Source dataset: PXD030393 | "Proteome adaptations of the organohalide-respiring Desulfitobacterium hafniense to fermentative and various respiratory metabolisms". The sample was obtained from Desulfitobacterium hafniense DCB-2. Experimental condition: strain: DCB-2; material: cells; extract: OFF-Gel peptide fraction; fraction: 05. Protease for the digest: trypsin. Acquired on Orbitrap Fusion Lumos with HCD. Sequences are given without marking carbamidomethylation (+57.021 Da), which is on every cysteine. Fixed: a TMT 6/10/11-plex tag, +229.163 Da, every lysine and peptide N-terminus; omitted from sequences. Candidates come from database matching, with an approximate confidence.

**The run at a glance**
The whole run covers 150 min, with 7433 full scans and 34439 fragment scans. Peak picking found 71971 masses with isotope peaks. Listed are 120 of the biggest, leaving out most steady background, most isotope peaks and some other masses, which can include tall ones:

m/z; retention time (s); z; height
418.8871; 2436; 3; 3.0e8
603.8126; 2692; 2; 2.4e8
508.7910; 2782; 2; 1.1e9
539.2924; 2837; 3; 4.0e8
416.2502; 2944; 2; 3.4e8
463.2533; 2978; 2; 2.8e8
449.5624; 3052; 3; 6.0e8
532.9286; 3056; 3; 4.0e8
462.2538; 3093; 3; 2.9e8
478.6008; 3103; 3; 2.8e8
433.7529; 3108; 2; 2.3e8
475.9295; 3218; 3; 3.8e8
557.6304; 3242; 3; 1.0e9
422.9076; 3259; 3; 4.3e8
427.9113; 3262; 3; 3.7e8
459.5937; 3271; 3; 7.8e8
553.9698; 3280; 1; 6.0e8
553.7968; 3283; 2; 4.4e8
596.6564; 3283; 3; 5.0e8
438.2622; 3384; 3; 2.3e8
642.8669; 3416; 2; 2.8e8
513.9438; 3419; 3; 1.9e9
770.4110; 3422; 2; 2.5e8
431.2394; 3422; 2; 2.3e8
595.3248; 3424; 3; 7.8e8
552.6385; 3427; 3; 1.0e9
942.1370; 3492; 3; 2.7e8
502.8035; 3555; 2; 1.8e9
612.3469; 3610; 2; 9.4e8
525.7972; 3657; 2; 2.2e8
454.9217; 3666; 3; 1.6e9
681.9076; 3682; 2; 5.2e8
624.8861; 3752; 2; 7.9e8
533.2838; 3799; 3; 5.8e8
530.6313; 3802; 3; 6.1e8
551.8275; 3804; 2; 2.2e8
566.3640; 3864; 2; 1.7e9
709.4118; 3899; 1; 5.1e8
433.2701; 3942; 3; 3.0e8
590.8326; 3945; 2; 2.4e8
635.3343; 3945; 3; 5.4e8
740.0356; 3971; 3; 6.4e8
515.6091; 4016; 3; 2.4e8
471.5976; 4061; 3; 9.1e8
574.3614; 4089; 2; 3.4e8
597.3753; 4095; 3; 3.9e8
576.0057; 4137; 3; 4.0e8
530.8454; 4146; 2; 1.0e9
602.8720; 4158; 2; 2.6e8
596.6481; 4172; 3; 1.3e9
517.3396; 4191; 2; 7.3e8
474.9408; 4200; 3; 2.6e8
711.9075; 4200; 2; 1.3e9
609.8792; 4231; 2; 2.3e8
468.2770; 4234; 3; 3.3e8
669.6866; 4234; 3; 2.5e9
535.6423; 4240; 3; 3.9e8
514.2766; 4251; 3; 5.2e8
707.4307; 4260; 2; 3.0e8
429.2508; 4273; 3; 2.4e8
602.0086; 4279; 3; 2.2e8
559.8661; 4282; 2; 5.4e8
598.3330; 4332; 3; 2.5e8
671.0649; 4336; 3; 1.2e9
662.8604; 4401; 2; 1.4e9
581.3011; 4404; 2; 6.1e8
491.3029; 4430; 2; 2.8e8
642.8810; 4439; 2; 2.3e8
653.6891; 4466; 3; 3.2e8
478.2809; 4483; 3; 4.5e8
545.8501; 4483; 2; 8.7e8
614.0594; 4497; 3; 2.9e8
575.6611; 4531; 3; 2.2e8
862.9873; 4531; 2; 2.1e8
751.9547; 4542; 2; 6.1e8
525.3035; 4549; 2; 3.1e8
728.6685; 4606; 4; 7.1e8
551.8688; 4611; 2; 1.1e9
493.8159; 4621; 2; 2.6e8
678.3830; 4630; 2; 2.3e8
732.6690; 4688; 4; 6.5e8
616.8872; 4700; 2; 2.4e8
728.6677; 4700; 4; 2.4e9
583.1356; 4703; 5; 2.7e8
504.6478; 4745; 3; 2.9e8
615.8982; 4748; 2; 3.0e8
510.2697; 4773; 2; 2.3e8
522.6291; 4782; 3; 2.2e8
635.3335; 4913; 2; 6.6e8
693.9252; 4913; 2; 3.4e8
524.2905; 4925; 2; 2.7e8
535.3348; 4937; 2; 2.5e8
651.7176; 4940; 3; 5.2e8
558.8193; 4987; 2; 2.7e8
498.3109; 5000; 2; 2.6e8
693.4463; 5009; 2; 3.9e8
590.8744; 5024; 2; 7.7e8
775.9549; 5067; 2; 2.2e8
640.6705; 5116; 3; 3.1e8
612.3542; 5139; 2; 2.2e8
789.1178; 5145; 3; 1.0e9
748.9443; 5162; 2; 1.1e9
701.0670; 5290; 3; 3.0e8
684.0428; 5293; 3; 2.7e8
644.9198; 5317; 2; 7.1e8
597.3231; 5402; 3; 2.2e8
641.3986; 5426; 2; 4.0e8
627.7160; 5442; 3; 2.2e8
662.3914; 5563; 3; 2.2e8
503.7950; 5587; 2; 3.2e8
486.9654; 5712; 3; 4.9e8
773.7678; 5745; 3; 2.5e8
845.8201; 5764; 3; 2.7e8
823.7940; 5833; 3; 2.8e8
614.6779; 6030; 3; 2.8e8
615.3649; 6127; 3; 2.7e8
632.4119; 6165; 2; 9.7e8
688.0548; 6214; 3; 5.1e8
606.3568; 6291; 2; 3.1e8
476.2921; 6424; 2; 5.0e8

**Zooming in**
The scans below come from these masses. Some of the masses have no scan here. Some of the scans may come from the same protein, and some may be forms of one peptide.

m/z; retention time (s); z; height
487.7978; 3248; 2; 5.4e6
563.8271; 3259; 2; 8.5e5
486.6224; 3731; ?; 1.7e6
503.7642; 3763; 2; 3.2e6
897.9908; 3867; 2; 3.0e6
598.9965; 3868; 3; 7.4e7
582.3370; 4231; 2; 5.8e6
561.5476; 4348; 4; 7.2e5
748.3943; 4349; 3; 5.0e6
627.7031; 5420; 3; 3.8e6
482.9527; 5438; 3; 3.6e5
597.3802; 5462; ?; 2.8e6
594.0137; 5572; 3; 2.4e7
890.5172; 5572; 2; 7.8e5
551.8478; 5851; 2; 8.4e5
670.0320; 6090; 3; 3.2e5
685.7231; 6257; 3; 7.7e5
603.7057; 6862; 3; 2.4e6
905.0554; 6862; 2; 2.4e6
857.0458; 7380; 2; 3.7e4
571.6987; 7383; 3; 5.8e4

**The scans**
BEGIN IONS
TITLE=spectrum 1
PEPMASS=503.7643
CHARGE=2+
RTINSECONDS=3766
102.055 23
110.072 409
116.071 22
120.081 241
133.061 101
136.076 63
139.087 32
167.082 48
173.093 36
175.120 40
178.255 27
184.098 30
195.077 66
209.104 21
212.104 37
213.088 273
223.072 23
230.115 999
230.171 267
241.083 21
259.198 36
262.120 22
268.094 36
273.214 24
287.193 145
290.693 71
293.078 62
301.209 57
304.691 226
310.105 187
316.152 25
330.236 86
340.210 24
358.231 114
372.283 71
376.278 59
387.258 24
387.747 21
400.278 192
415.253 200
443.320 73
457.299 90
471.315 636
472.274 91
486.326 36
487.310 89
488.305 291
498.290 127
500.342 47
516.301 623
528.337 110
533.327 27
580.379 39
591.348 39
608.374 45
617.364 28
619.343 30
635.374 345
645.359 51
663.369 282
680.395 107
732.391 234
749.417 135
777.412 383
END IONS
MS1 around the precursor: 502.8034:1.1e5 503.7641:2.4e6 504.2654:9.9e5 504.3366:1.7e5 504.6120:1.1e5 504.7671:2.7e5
Hits:
1. GAGTFNPN, very high
Protein: Glycine--tRNA ligase alpha subunit (glyQ, B8FUJ1)
Annotation: immonium F 120.08; y1 133.06; y2-H2O 212.10; y2-NH3 213.09; y2 230.12; whole tag 230.17; a1 259.20; internal FN 262.12; b1 287.19; a2 330.24; b2 358.23; a3 387.26; b3 415.25; a4 488.31; b4-H2O 498.29; b4 516.30; a5 635.37; b5-H2O 645.36; b5 663.37; a6 749.42; b6 777.41

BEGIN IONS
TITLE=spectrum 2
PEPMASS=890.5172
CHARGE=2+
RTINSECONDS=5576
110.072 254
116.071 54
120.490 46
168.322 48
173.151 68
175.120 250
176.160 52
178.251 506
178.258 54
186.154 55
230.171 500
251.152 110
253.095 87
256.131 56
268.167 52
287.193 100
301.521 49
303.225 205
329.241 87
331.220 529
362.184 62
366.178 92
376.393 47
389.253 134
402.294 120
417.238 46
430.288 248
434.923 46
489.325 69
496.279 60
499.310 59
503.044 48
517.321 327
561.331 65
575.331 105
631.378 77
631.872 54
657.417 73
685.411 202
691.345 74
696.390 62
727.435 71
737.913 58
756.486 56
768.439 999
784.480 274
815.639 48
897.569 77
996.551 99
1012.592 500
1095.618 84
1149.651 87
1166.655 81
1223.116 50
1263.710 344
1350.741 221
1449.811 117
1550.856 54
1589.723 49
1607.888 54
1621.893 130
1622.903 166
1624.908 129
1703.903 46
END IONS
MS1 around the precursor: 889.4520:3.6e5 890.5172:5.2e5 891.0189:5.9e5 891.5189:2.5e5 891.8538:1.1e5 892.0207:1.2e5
Hits:
1. TVSPAVLDHLETLR, very high
Protein: Formylmethanofuran dehydrogenase subunit E region (Dhaf_2992, B8FYU2)
Annotation: immonium H 110.07; y1 175.12; whole tag 230.17; internal HL 251.15; internal DH 253.10; internal SPA 256.13; internal PAV 268.17; a1 303.23; b1 331.22; internal LDH 366.18; y3 389.25; a2 402.29; b2 430.29; a3 489.33; internal PAVLD 496.28; b3-H2O 499.31; b3 517.32; b9²⁺ 575.33; y5 631.38; b10²⁺ 631.87; a5 657.42; b5 685.41; b11²⁺ 696.39; b12-H2O²⁺ 737.91; a6 756.49; y6 768.44; b6 784.48; b7 897.57; y8 996.55; b8 1012.59; y9 1095.62; b9 1149.65; y10 1166.66; y11 1263.71; y12 1350.74; y13 1449.81

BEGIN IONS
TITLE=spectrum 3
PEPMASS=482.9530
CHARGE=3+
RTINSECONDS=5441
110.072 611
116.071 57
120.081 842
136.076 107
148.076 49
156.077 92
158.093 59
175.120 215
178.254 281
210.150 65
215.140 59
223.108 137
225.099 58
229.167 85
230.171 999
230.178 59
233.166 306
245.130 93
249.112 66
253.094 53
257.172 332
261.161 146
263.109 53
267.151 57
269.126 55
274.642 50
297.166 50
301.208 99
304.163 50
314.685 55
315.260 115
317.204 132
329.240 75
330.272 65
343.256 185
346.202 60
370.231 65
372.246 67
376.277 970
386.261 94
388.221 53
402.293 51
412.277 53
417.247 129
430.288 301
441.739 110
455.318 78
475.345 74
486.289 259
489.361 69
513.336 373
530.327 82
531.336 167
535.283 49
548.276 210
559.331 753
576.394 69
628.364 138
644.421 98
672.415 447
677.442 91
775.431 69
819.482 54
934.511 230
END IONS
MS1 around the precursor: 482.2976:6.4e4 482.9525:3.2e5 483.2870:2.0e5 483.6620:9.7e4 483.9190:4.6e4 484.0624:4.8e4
Hits:
1. LSQ(+0.98)LFDHK, very high
Protein: ABC transporter related (Dhaf_4465, B8FVR6)
Annotation: immonium H 110.07; immonium F 120.08; internal DH-CO 225.10; whole tag 230.17; internal LF-CO 233.17; internal DH 253.09; y2²⁺ 257.17; internal LF 261.16; y3²⁺ 314.69; a1 315.26; b1 343.26; y1 376.28; y4²⁺ 388.22; a2 402.29; b2-H2O 412.28; b2 430.29; y2 513.34; a3 531.34; b3 559.33; y3 628.36; a4 644.42; b4 672.42; y4 775.43; b5 819.48; b6 934.51

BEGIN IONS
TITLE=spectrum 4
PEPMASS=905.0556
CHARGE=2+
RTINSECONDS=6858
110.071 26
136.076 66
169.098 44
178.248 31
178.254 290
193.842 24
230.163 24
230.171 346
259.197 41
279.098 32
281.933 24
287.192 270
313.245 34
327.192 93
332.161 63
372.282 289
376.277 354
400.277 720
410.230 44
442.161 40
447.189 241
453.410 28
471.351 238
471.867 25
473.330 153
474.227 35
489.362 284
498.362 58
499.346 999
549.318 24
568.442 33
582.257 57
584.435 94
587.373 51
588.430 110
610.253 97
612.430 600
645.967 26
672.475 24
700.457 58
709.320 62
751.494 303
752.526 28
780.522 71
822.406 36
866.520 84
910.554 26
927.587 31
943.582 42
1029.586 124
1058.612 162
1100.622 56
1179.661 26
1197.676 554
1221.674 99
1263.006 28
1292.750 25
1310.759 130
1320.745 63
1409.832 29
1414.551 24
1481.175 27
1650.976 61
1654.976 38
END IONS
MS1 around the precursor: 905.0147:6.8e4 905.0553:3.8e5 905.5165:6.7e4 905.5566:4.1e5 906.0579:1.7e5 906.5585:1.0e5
Hits:
1. GLVLPAYDYVLK, very high
Protein: Glycine--tRNA ligase alpha subunit (glyQ, B8FUJ1)
Annotation: immonium Y 136.08; internal PA 169.10; whole tag 230.17; a1 259.20; internal YD 279.10; b1 287.19; internal PAY 332.16; a2 372.28; y1 376.28; b2 400.28; internal YDY 442.16; internal PAYD 447.19; a3 471.35; y2 489.36; b3 499.35; a4 584.44; y3 588.43; internal PAYDY 610.25; b4 612.43; internal PAYDYV 709.32; y4 751.49; a6 752.53; b6 780.52; y5 866.52; b7 943.58; y6 1029.59; b8 1058.61; y7 1100.62; y8-H2O 1179.66; y8 1197.68; b9 1221.67; y9-H2O 1292.75; y9 1310.76; b10 1320.75; y10 1409.83

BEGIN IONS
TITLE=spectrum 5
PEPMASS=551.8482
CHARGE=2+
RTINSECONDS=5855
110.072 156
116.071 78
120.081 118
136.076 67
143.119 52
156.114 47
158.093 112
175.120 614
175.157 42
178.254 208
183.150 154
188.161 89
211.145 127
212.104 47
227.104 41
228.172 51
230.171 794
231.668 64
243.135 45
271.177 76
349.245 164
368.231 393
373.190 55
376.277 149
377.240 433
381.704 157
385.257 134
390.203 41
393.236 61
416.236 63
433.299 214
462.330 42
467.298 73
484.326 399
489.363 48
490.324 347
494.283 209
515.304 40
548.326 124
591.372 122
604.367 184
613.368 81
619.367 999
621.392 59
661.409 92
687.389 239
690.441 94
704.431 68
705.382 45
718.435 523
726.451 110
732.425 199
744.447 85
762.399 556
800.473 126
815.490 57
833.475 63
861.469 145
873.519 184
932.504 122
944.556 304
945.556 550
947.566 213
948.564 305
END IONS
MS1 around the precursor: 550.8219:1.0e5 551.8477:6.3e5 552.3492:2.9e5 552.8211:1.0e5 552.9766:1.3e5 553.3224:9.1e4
Hits:
1. FIEVPLR, very high
Protein: ABC transporter related (Dhaf_4465, B8FVR6)
Annotation: immonium F 120.08; y1-NH3 158.09; y1 175.12; internal PL-CO 183.15; internal PL 211.15; whole tag 230.17; internal IE 243.14; y2-NH3 271.18; a1 349.25; y3-NH3 368.23; b1 377.24; y3 385.26; a2 462.33; y4-NH3 467.30; y4 484.33; b2 490.32; a3 591.37; y5 613.37; b3 619.37; a4 690.44; b4 718.44; y6 726.45; b5 815.49
Apparently also in the isolation window: FINQIM(+15.99)LDGK (3+), giving y1 376.28; y2 433.30; y3 548.33; b3 604.37; y4 661.41; b4 732.43

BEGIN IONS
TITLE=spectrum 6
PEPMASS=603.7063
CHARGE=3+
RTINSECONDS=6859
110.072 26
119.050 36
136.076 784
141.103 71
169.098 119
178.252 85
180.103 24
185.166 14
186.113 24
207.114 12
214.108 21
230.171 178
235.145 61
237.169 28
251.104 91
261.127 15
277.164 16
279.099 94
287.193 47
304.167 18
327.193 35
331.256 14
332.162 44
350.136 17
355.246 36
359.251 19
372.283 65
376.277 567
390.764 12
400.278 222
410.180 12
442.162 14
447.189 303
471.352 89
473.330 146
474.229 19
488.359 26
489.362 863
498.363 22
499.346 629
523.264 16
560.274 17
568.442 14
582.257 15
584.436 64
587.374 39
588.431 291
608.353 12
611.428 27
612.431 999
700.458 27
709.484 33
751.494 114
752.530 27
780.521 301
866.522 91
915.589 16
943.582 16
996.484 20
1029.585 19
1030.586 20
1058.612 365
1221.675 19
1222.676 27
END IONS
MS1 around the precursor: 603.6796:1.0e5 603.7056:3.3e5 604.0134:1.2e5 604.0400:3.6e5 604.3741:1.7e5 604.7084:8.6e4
The same neutral mass as scan 4, at another charge and at about the same time. Recurring here: that scan's b8, b9, y1, y2, y3, y4, y5 and y6.
Hits:
1. GLVLPAYDYVLK, very high
Protein: Glycine--tRNA ligase alpha subunit (glyQ, B8FUJ1)
Annotation: immonium Y 136.08; internal PA-CO 141.10; internal PA 169.10; whole tag 230.17; internal YD-CO 251.10; internal YD 279.10; b1 287.19; internal PAY 332.16; internal AYD 350.14; y1-NH3 359.25; a2 372.28; y1 376.28; b2 400.28; internal YDY 442.16; internal PAYD 447.19; a3 471.35; y2 489.36; b3 499.35; a4 584.44; y3 588.43; b4 612.43; b5 709.48; y4 751.49; a6 752.53; b6 780.52; y5 866.52; a7 915.59; b7 943.58; y6 1029.59; y6 isotope 1030.59; b8 1058.61; b9 1221.68; b9 isotope 1222.68

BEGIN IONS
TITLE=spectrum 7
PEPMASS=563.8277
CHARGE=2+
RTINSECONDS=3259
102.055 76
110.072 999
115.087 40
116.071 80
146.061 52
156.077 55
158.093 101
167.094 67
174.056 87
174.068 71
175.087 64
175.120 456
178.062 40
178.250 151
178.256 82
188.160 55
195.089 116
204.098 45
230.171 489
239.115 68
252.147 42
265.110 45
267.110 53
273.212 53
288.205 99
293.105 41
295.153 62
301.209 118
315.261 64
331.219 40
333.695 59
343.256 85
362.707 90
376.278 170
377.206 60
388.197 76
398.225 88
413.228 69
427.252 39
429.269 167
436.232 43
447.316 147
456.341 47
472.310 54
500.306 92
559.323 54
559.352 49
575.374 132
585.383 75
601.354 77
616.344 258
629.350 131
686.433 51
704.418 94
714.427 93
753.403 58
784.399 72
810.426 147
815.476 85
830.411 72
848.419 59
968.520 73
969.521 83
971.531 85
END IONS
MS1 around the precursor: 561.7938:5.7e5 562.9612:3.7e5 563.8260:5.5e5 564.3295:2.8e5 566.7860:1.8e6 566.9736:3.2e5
Hits:
1. IIEETHR, high
Protein: Formylmethanofuran dehydrogenase subunit E region (Dhaf_2992, B8FYU2)
Annotation: immonium E 102.06; immonium H 110.07; y1-NH3 158.09; y1 175.12; whole tag 230.17; y2-NH3 295.15; a1 315.26; b1 343.26; y3 413.23; b2 456.34; b3 585.38; a4 686.43; b4 714.43; y6 784.40; b5 815.48

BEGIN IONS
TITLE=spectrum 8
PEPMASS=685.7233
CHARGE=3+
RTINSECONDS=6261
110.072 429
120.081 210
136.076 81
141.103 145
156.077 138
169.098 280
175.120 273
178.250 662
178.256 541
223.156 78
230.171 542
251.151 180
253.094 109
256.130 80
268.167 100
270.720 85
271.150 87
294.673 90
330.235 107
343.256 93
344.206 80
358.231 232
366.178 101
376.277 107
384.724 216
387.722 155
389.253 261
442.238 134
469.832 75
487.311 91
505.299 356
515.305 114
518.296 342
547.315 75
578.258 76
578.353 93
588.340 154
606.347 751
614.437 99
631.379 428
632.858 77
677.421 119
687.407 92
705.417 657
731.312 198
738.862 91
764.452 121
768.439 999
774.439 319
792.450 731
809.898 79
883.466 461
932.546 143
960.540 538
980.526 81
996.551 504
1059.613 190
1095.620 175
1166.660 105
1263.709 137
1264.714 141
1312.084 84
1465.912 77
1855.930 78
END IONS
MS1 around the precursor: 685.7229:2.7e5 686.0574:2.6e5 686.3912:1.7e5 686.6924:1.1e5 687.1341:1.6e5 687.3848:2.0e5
Relative to scan 2, the neutral mass is about 275.13 Da heavier. The peaks in common include that scan's y1, y3, y5, y6, y8, y9, y10 and y11. Shifted by that mass: that scan's b1 to 606.35 (b3 here), b2 to 705.42 (b4 here), b3 to 792.45 (b5 here), b5 to 960.54 (b7 here), b6 to 1059.61 (b8 here).
Hits:
1. QFTVSPAVLDHLETLR, very high
Protein: Formylmethanofuran dehydrogenase subunit E region (Dhaf_2992, B8FYU2)
Annotation: immonium H 110.07; immonium F 120.08; internal PA-CO 141.10; internal PA 169.10; y1 175.12; internal HL-CO 223.16; whole tag 230.17; internal HL 251.15; internal DH 253.09; internal SPA 256.13; internal PAV 268.17; a1 330.24; b1 358.23; internal LDH 366.18; y6²⁺ 384.72; y3 389.25; y7²⁺ 442.24; b2 505.30; y4 518.30; a3 578.35; b3-H2O 588.34; b3 606.35; y5 631.38; a4 677.42; b4-H2O 687.41; b4 705.42; a5 764.45; y6 768.44; b5-H2O 774.44; b5 792.45; y7 883.47; a7 932.55; b7 960.54; y8 996.55; b8 1059.61; y9 1095.62; y10 1166.66; y11 1263.71; y11 isotope 1264.71

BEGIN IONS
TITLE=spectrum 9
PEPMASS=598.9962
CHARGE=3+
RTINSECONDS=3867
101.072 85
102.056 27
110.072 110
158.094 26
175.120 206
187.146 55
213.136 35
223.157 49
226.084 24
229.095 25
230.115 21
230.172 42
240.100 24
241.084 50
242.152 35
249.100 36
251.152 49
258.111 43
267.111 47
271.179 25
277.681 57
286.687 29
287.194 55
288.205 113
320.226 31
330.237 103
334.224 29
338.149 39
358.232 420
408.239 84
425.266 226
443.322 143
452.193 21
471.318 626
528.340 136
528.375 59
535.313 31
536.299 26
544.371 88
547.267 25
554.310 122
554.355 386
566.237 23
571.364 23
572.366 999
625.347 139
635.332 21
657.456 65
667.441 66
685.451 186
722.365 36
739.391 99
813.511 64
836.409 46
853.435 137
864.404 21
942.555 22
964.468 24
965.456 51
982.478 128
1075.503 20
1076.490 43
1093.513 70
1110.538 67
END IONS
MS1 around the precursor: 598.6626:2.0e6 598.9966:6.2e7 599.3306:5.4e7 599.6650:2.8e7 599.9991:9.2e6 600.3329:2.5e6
Hits:
1. GAITIQENNAEHIR, very high
Protein: chorismate mutase (Dhaf_3395, B8FPI1)
Annotation: immonium Q 101.07; immonium E 102.06; immonium H 110.07; y1-NH3 158.09; y1 175.12; y3²⁺ 213.14; internal HI-CO 223.16; internal NN 229.10; internal QE-CO 230.12; whole tag 230.17; internal QE-H2O 240.10; internal IQ 242.15; internal EH-H2O 249.10; internal HI 251.15; internal QE 258.11; internal EH 267.11; y2-NH3 271.18; b1 287.19; y2 288.21; a2 330.24; internal AEH 338.15; b2 358.23; y3-NH3 408.24; y3 425.27; a3 443.32; internal NAEH 452.19; b3 471.32; y4-H2O 536.30; a4 544.37; y4 554.31; b4-H2O 554.36; b4 572.37; y5 625.35; a5 657.46; b5-H2O 667.44; b5 685.45; y6-NH3 722.37; y6 739.39; b6 813.51; y7-NH3 836.41; y7 853.44; b7 942.56; y8-H2O 964.47; y8-NH3 965.46; y8 982.48; y9-NH3 1093.51; y9 1110.54

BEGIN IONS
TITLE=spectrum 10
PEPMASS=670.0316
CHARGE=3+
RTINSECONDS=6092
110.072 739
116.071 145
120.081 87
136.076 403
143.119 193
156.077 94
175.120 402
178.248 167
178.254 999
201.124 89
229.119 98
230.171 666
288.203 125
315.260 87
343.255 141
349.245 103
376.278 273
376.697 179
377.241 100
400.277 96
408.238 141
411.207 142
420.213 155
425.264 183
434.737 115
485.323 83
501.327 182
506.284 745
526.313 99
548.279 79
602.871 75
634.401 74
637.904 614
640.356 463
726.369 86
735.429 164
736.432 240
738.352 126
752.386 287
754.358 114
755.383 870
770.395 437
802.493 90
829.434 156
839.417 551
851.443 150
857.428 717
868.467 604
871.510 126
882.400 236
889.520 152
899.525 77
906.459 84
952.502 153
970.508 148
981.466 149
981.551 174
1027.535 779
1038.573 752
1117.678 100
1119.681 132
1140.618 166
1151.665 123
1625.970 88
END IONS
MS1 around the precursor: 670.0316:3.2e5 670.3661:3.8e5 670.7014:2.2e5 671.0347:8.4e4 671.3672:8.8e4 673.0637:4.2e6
Hits:
1. FQ(+0.98)YTSLGLLDNTHLR, very high
Protein: Methyltransferase type 12 (Dhaf_4464, B8FVR5)
Annotation: immonium H 110.07; immonium F 120.08; immonium Y 136.08; y1 175.12; internal SL 201.12; internal LD 229.12; whole tag 230.17; y2 288.20; a1 349.25; b1 377.24; y3-NH3 408.24; y3 425.26; y7²⁺ 434.74; b2 506.28; y4 526.31; y5 640.36; y6-NH3 738.35; b4-H2O 752.39; y6 755.38; b4 770.40; a5 829.43; b5-H2O 839.42; y7-NH3 851.44; b5 857.43; y7 868.47; b6-H2O 952.50; b6 970.51; y8 981.55; b7 1027.54; y9 1038.57; b8 1140.62; y10 1151.67

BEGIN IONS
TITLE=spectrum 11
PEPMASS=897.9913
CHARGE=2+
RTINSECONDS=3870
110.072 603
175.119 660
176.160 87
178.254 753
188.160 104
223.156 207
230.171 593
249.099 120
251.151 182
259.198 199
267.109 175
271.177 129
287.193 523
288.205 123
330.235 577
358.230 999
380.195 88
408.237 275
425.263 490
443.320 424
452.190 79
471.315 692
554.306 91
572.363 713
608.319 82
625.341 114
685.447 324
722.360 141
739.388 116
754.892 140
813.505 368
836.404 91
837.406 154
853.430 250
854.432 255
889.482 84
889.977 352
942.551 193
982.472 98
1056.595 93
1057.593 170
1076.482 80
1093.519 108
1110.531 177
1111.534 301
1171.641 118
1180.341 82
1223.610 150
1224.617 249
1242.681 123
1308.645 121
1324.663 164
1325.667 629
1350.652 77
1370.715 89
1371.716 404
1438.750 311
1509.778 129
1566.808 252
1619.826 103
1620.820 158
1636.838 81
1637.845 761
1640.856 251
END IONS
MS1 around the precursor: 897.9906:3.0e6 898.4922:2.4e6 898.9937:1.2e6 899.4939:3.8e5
The same neutral mass as scan 9, in a different charge state and at about the same time. Recurring here: scan 9's y2, y3, y4, y5, y6, y7, y8 and y9.
Hits:
1. GAITIQENNAEHIR, very high
Protein: chorismate mutase (Dhaf_3395, B8FPI1)
Annotation: immonium H 110.07; y1 175.12; internal HI-CO 223.16; whole tag 230.17; internal EH-H2O 249.10; internal HI 251.15; a1 259.20; internal EH 267.11; y2-NH3 271.18; b1 287.19; y2 288.21; a2 330.24; b2 358.23; internal EHI 380.20; y3-NH3 408.24; y3 425.26; a3 443.32; internal NAEH 452.19; b3 471.32; y4 554.31; b4 572.36; y5-NH3 608.32; y5 625.34; b5 685.45; y6-NH3 722.36; y6 739.39; y13²⁺ 754.89; b6 813.51; y7-NH3 836.40; y7 853.43; y7 isotope 854.43; p-NH3²⁺ 889.48; b7 942.55; y8 982.47; b8 1056.60; y9 1110.53; y10 1223.61; y11 1324.66; b11 1370.72

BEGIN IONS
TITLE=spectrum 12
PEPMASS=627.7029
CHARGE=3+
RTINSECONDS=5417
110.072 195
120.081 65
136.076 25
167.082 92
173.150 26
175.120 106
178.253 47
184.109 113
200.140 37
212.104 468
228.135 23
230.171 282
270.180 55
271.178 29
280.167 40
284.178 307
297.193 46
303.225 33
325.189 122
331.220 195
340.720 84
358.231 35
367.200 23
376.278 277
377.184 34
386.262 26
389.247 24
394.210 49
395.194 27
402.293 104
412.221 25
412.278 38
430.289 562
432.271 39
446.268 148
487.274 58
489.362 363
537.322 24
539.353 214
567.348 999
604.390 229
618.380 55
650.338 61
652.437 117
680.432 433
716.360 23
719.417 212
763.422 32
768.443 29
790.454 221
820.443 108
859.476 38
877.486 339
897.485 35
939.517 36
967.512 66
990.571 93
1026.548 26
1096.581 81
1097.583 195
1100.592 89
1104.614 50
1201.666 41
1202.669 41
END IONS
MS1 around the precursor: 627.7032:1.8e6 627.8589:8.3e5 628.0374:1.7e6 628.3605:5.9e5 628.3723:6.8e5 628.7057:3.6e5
Hits:
1. TVHLPNLSADDLK, very high
Protein: Adenine deaminase (ade, B8FPU4)
Annotation: immonium H 110.07; internal PN-CO 184.11; internal NL-CO 200.14; internal PN 212.10; internal NL 228.14; whole tag 230.17; b3²⁺ 284.18; a1 303.23; internal LPN 325.19; b1 331.22; b4²⁺ 340.72; y1 376.28; b5²⁺ 389.25; a2 402.29; internal PNLS 412.22; b2-H2O 412.28; b2 430.29; b6²⁺ 446.27; y7-NH3²⁺ 487.27; y2 489.36; b8-H2O²⁺ 537.32; a3 539.35; b3 567.35; y3 604.39; a4 652.44; b4 680.43; y4 719.42; y5 790.45; y6-H2O 859.48; y6 877.49; y7 990.57; y8 1104.61; y9 1201.67; y9 isotope 1202.67

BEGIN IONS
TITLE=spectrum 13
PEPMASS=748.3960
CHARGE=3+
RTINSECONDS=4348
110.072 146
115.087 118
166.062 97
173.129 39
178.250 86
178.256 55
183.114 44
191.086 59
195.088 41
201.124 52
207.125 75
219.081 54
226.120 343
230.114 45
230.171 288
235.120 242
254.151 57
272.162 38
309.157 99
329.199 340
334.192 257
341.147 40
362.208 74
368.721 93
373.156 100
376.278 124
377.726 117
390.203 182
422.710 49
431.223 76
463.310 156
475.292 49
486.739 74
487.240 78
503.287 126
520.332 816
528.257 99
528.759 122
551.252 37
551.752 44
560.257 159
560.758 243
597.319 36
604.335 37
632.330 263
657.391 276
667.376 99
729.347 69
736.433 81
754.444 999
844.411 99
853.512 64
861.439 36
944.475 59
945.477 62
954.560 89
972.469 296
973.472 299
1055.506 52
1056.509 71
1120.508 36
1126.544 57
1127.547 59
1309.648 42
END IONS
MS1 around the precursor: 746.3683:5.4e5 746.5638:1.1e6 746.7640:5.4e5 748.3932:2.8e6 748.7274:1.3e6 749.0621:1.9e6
Hits:
1. CIEDPQM(+15.99)AVTVPHGSK, very high
Protein: Methyltransferase type 12 (Dhaf_4464, B8FVR5)
Annotation: immonium H 110.07; internal VT-CO 173.13; internal VT-H2O 183.11; internal M(+15.99)A-CO 191.09; internal HG 195.09; internal VT 201.12; internal PH-CO 207.13; internal M(+15.99)A 219.08; internal PQ 226.12; whole tag 230.17; internal PH 235.12; internal AVT-H2O 254.15; internal AVT 272.16; y4²⁺ 329.20; internal VPH 334.19; internal DPQ 341.15; a1 362.21; y5-H2O²⁺ 368.72; internal PQM(+15.99) 373.16; y1 376.28; y5²⁺ 377.73; b1 390.20; y2 463.31; a2 475.29; b2 503.29; y3 520.33; a3 604.34; b3 632.33; y4 657.39; b4-H2O 729.35; y5-H2O 736.43; y5 754.44; b5 844.41; y6 853.51; a6 944.48; a6 isotope 945.48; y7 954.56; b6 972.47; b6 isotope 973.47; b7-CH4SO 1055.51; b8-CH4SO 1126.54; b8-CH4SO isotope 1127.55

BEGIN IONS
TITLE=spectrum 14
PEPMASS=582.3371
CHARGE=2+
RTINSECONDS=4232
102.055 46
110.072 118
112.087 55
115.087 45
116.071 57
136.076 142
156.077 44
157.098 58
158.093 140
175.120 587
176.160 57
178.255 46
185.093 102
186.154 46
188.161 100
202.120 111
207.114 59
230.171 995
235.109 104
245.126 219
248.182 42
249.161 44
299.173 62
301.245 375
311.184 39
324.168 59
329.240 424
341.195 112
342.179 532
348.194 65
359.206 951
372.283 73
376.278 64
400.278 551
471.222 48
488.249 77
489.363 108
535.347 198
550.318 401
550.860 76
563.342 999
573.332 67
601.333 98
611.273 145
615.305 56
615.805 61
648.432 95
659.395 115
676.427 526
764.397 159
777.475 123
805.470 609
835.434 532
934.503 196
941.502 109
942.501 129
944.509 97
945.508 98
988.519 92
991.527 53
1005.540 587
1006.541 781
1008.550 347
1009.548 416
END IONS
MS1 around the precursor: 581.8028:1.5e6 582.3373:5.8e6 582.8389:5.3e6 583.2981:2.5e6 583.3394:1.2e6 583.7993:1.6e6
Hits:
1. VAYIEPSR, very high
Protein: Glycine--tRNA ligase alpha subunit (glyQ, B8FUJ1)
Annotation: immonium E 102.06; immonium R-NH3 112.09; immonium Y 136.08; internal PS-CO 157.10; y1-NH3 158.09; y1 175.12; internal PS 185.09; internal AY-CO 207.11; whole tag 230.17; internal AY 235.11; y2-NH3 245.13; a1 301.25; b1 329.24; y3-H2O 341.20; y3-NH3 342.18; internal AYI 348.19; y3 359.21; a2 372.28; b2 400.28; y4-NH3 471.22; y4 488.25; a3 535.35; b3 563.34; p-H2O²⁺ 573.33; y5 601.33; a4 648.43; b4 676.43; y6 764.40; a5 777.48; b5 805.47; y7 835.43

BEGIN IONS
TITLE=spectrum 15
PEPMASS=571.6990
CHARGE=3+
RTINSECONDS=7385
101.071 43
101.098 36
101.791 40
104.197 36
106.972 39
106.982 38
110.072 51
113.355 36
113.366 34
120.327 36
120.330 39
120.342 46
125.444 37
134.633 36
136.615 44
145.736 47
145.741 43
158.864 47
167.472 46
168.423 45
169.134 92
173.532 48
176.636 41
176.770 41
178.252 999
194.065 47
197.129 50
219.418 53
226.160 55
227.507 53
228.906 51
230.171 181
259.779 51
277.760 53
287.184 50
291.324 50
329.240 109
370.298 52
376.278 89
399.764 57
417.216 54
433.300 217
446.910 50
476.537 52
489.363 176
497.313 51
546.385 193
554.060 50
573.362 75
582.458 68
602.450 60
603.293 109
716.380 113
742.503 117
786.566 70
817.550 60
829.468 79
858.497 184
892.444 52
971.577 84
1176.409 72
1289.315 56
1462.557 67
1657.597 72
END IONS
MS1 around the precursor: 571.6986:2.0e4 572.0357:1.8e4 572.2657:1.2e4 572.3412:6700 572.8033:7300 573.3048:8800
Hits:
1. VPFLGDLPVIGK, high
Protein: Inner-membrane translocator (Dhaf_2256, B8FSS6)
Annotation: whole tag 230.17; b1 329.24; y1 376.28; y2 433.30; y3 546.39; b3 573.36; y5 742.50; b6 858.50; b7 971.58

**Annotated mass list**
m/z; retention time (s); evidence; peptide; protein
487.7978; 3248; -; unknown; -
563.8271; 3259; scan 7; IIEETHR; Formylmethanofuran dehydrogenase subunit E region (B8FYU2)
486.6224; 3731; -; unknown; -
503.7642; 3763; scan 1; GAGTFNPN; glyQ
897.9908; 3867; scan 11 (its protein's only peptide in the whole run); GAITIQENNAEHIR; chorismate mutase (B8FPI1) (rests on one peptide)
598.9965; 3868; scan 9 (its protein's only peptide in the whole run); GAITIQENNAEHIR; chorismate mutase (B8FPI1) (rests on one peptide)
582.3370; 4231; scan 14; VAYIEPSR; glyQ
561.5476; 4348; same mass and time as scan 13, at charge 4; CIEDPQM(+15.99)AVTVPHGSK; Methyltransferase type 12 (B8FVR5)
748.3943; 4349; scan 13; CIEDPQM(+15.99)AVTVPHGSK; Methyltransferase type 12 (B8FVR5)
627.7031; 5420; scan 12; TVHLPNLSADDLK; ade
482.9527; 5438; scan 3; LSQ(+0.98)LFDHK; ABC transporter related (B8FVR6)
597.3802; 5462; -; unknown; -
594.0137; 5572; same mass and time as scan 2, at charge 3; TVSPAVLDHLETLR; Formylmethanofuran dehydrogenase subunit E region (B8FYU2)
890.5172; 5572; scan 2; TVSPAVLDHLETLR; Formylmethanofuran dehydrogenase subunit E region (B8FYU2)
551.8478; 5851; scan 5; FIEVPLR; ABC transporter related (B8FVR6)
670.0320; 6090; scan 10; FQ(+0.98)YTSLGLLDNTHLR; Methyltransferase type 12 (B8FVR5)
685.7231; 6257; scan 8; QFTVSPAVLDHLETLR; Formylmethanofuran dehydrogenase subunit E region (B8FYU2)
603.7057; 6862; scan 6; GLVLPAYDYVLK; glyQ
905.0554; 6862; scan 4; GLVLPAYDYVLK; glyQ
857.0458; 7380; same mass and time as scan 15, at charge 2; VPFLGDLPVIGK; Inner-membrane translocator (B8FSS6)
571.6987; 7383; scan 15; VPFLGDLPVIGK; Inner-membrane translocator (B8FSS6)

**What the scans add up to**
- Scans 1, 4, 6 and 14: 3 peptides of Glycine--tRNA ligase alpha subunit (glyQ, B8FUJ1). These scans cover residues 30-37, 50-57 and 227-238 of its 296 residues.
- Scans 2, 7 and 8: 3 peptides of Formylmethanofuran dehydrogenase subunit E region (Dhaf_2992, B8FYU2). These scans cover residues 74-80 and 95-110 of its 152 residues.
- Scans 3 and 5: 2 peptides of ABC transporter related (Dhaf_4465, B8FVR6). These scans cover residues 144-150 and 424-431 of its 649 residues.
- Scans 10 and 13: 2 peptides of Methyltransferase type 12 (Dhaf_4464, B8FVR5). These scans cover residues 151-165 and 340-355 of its 543 residues.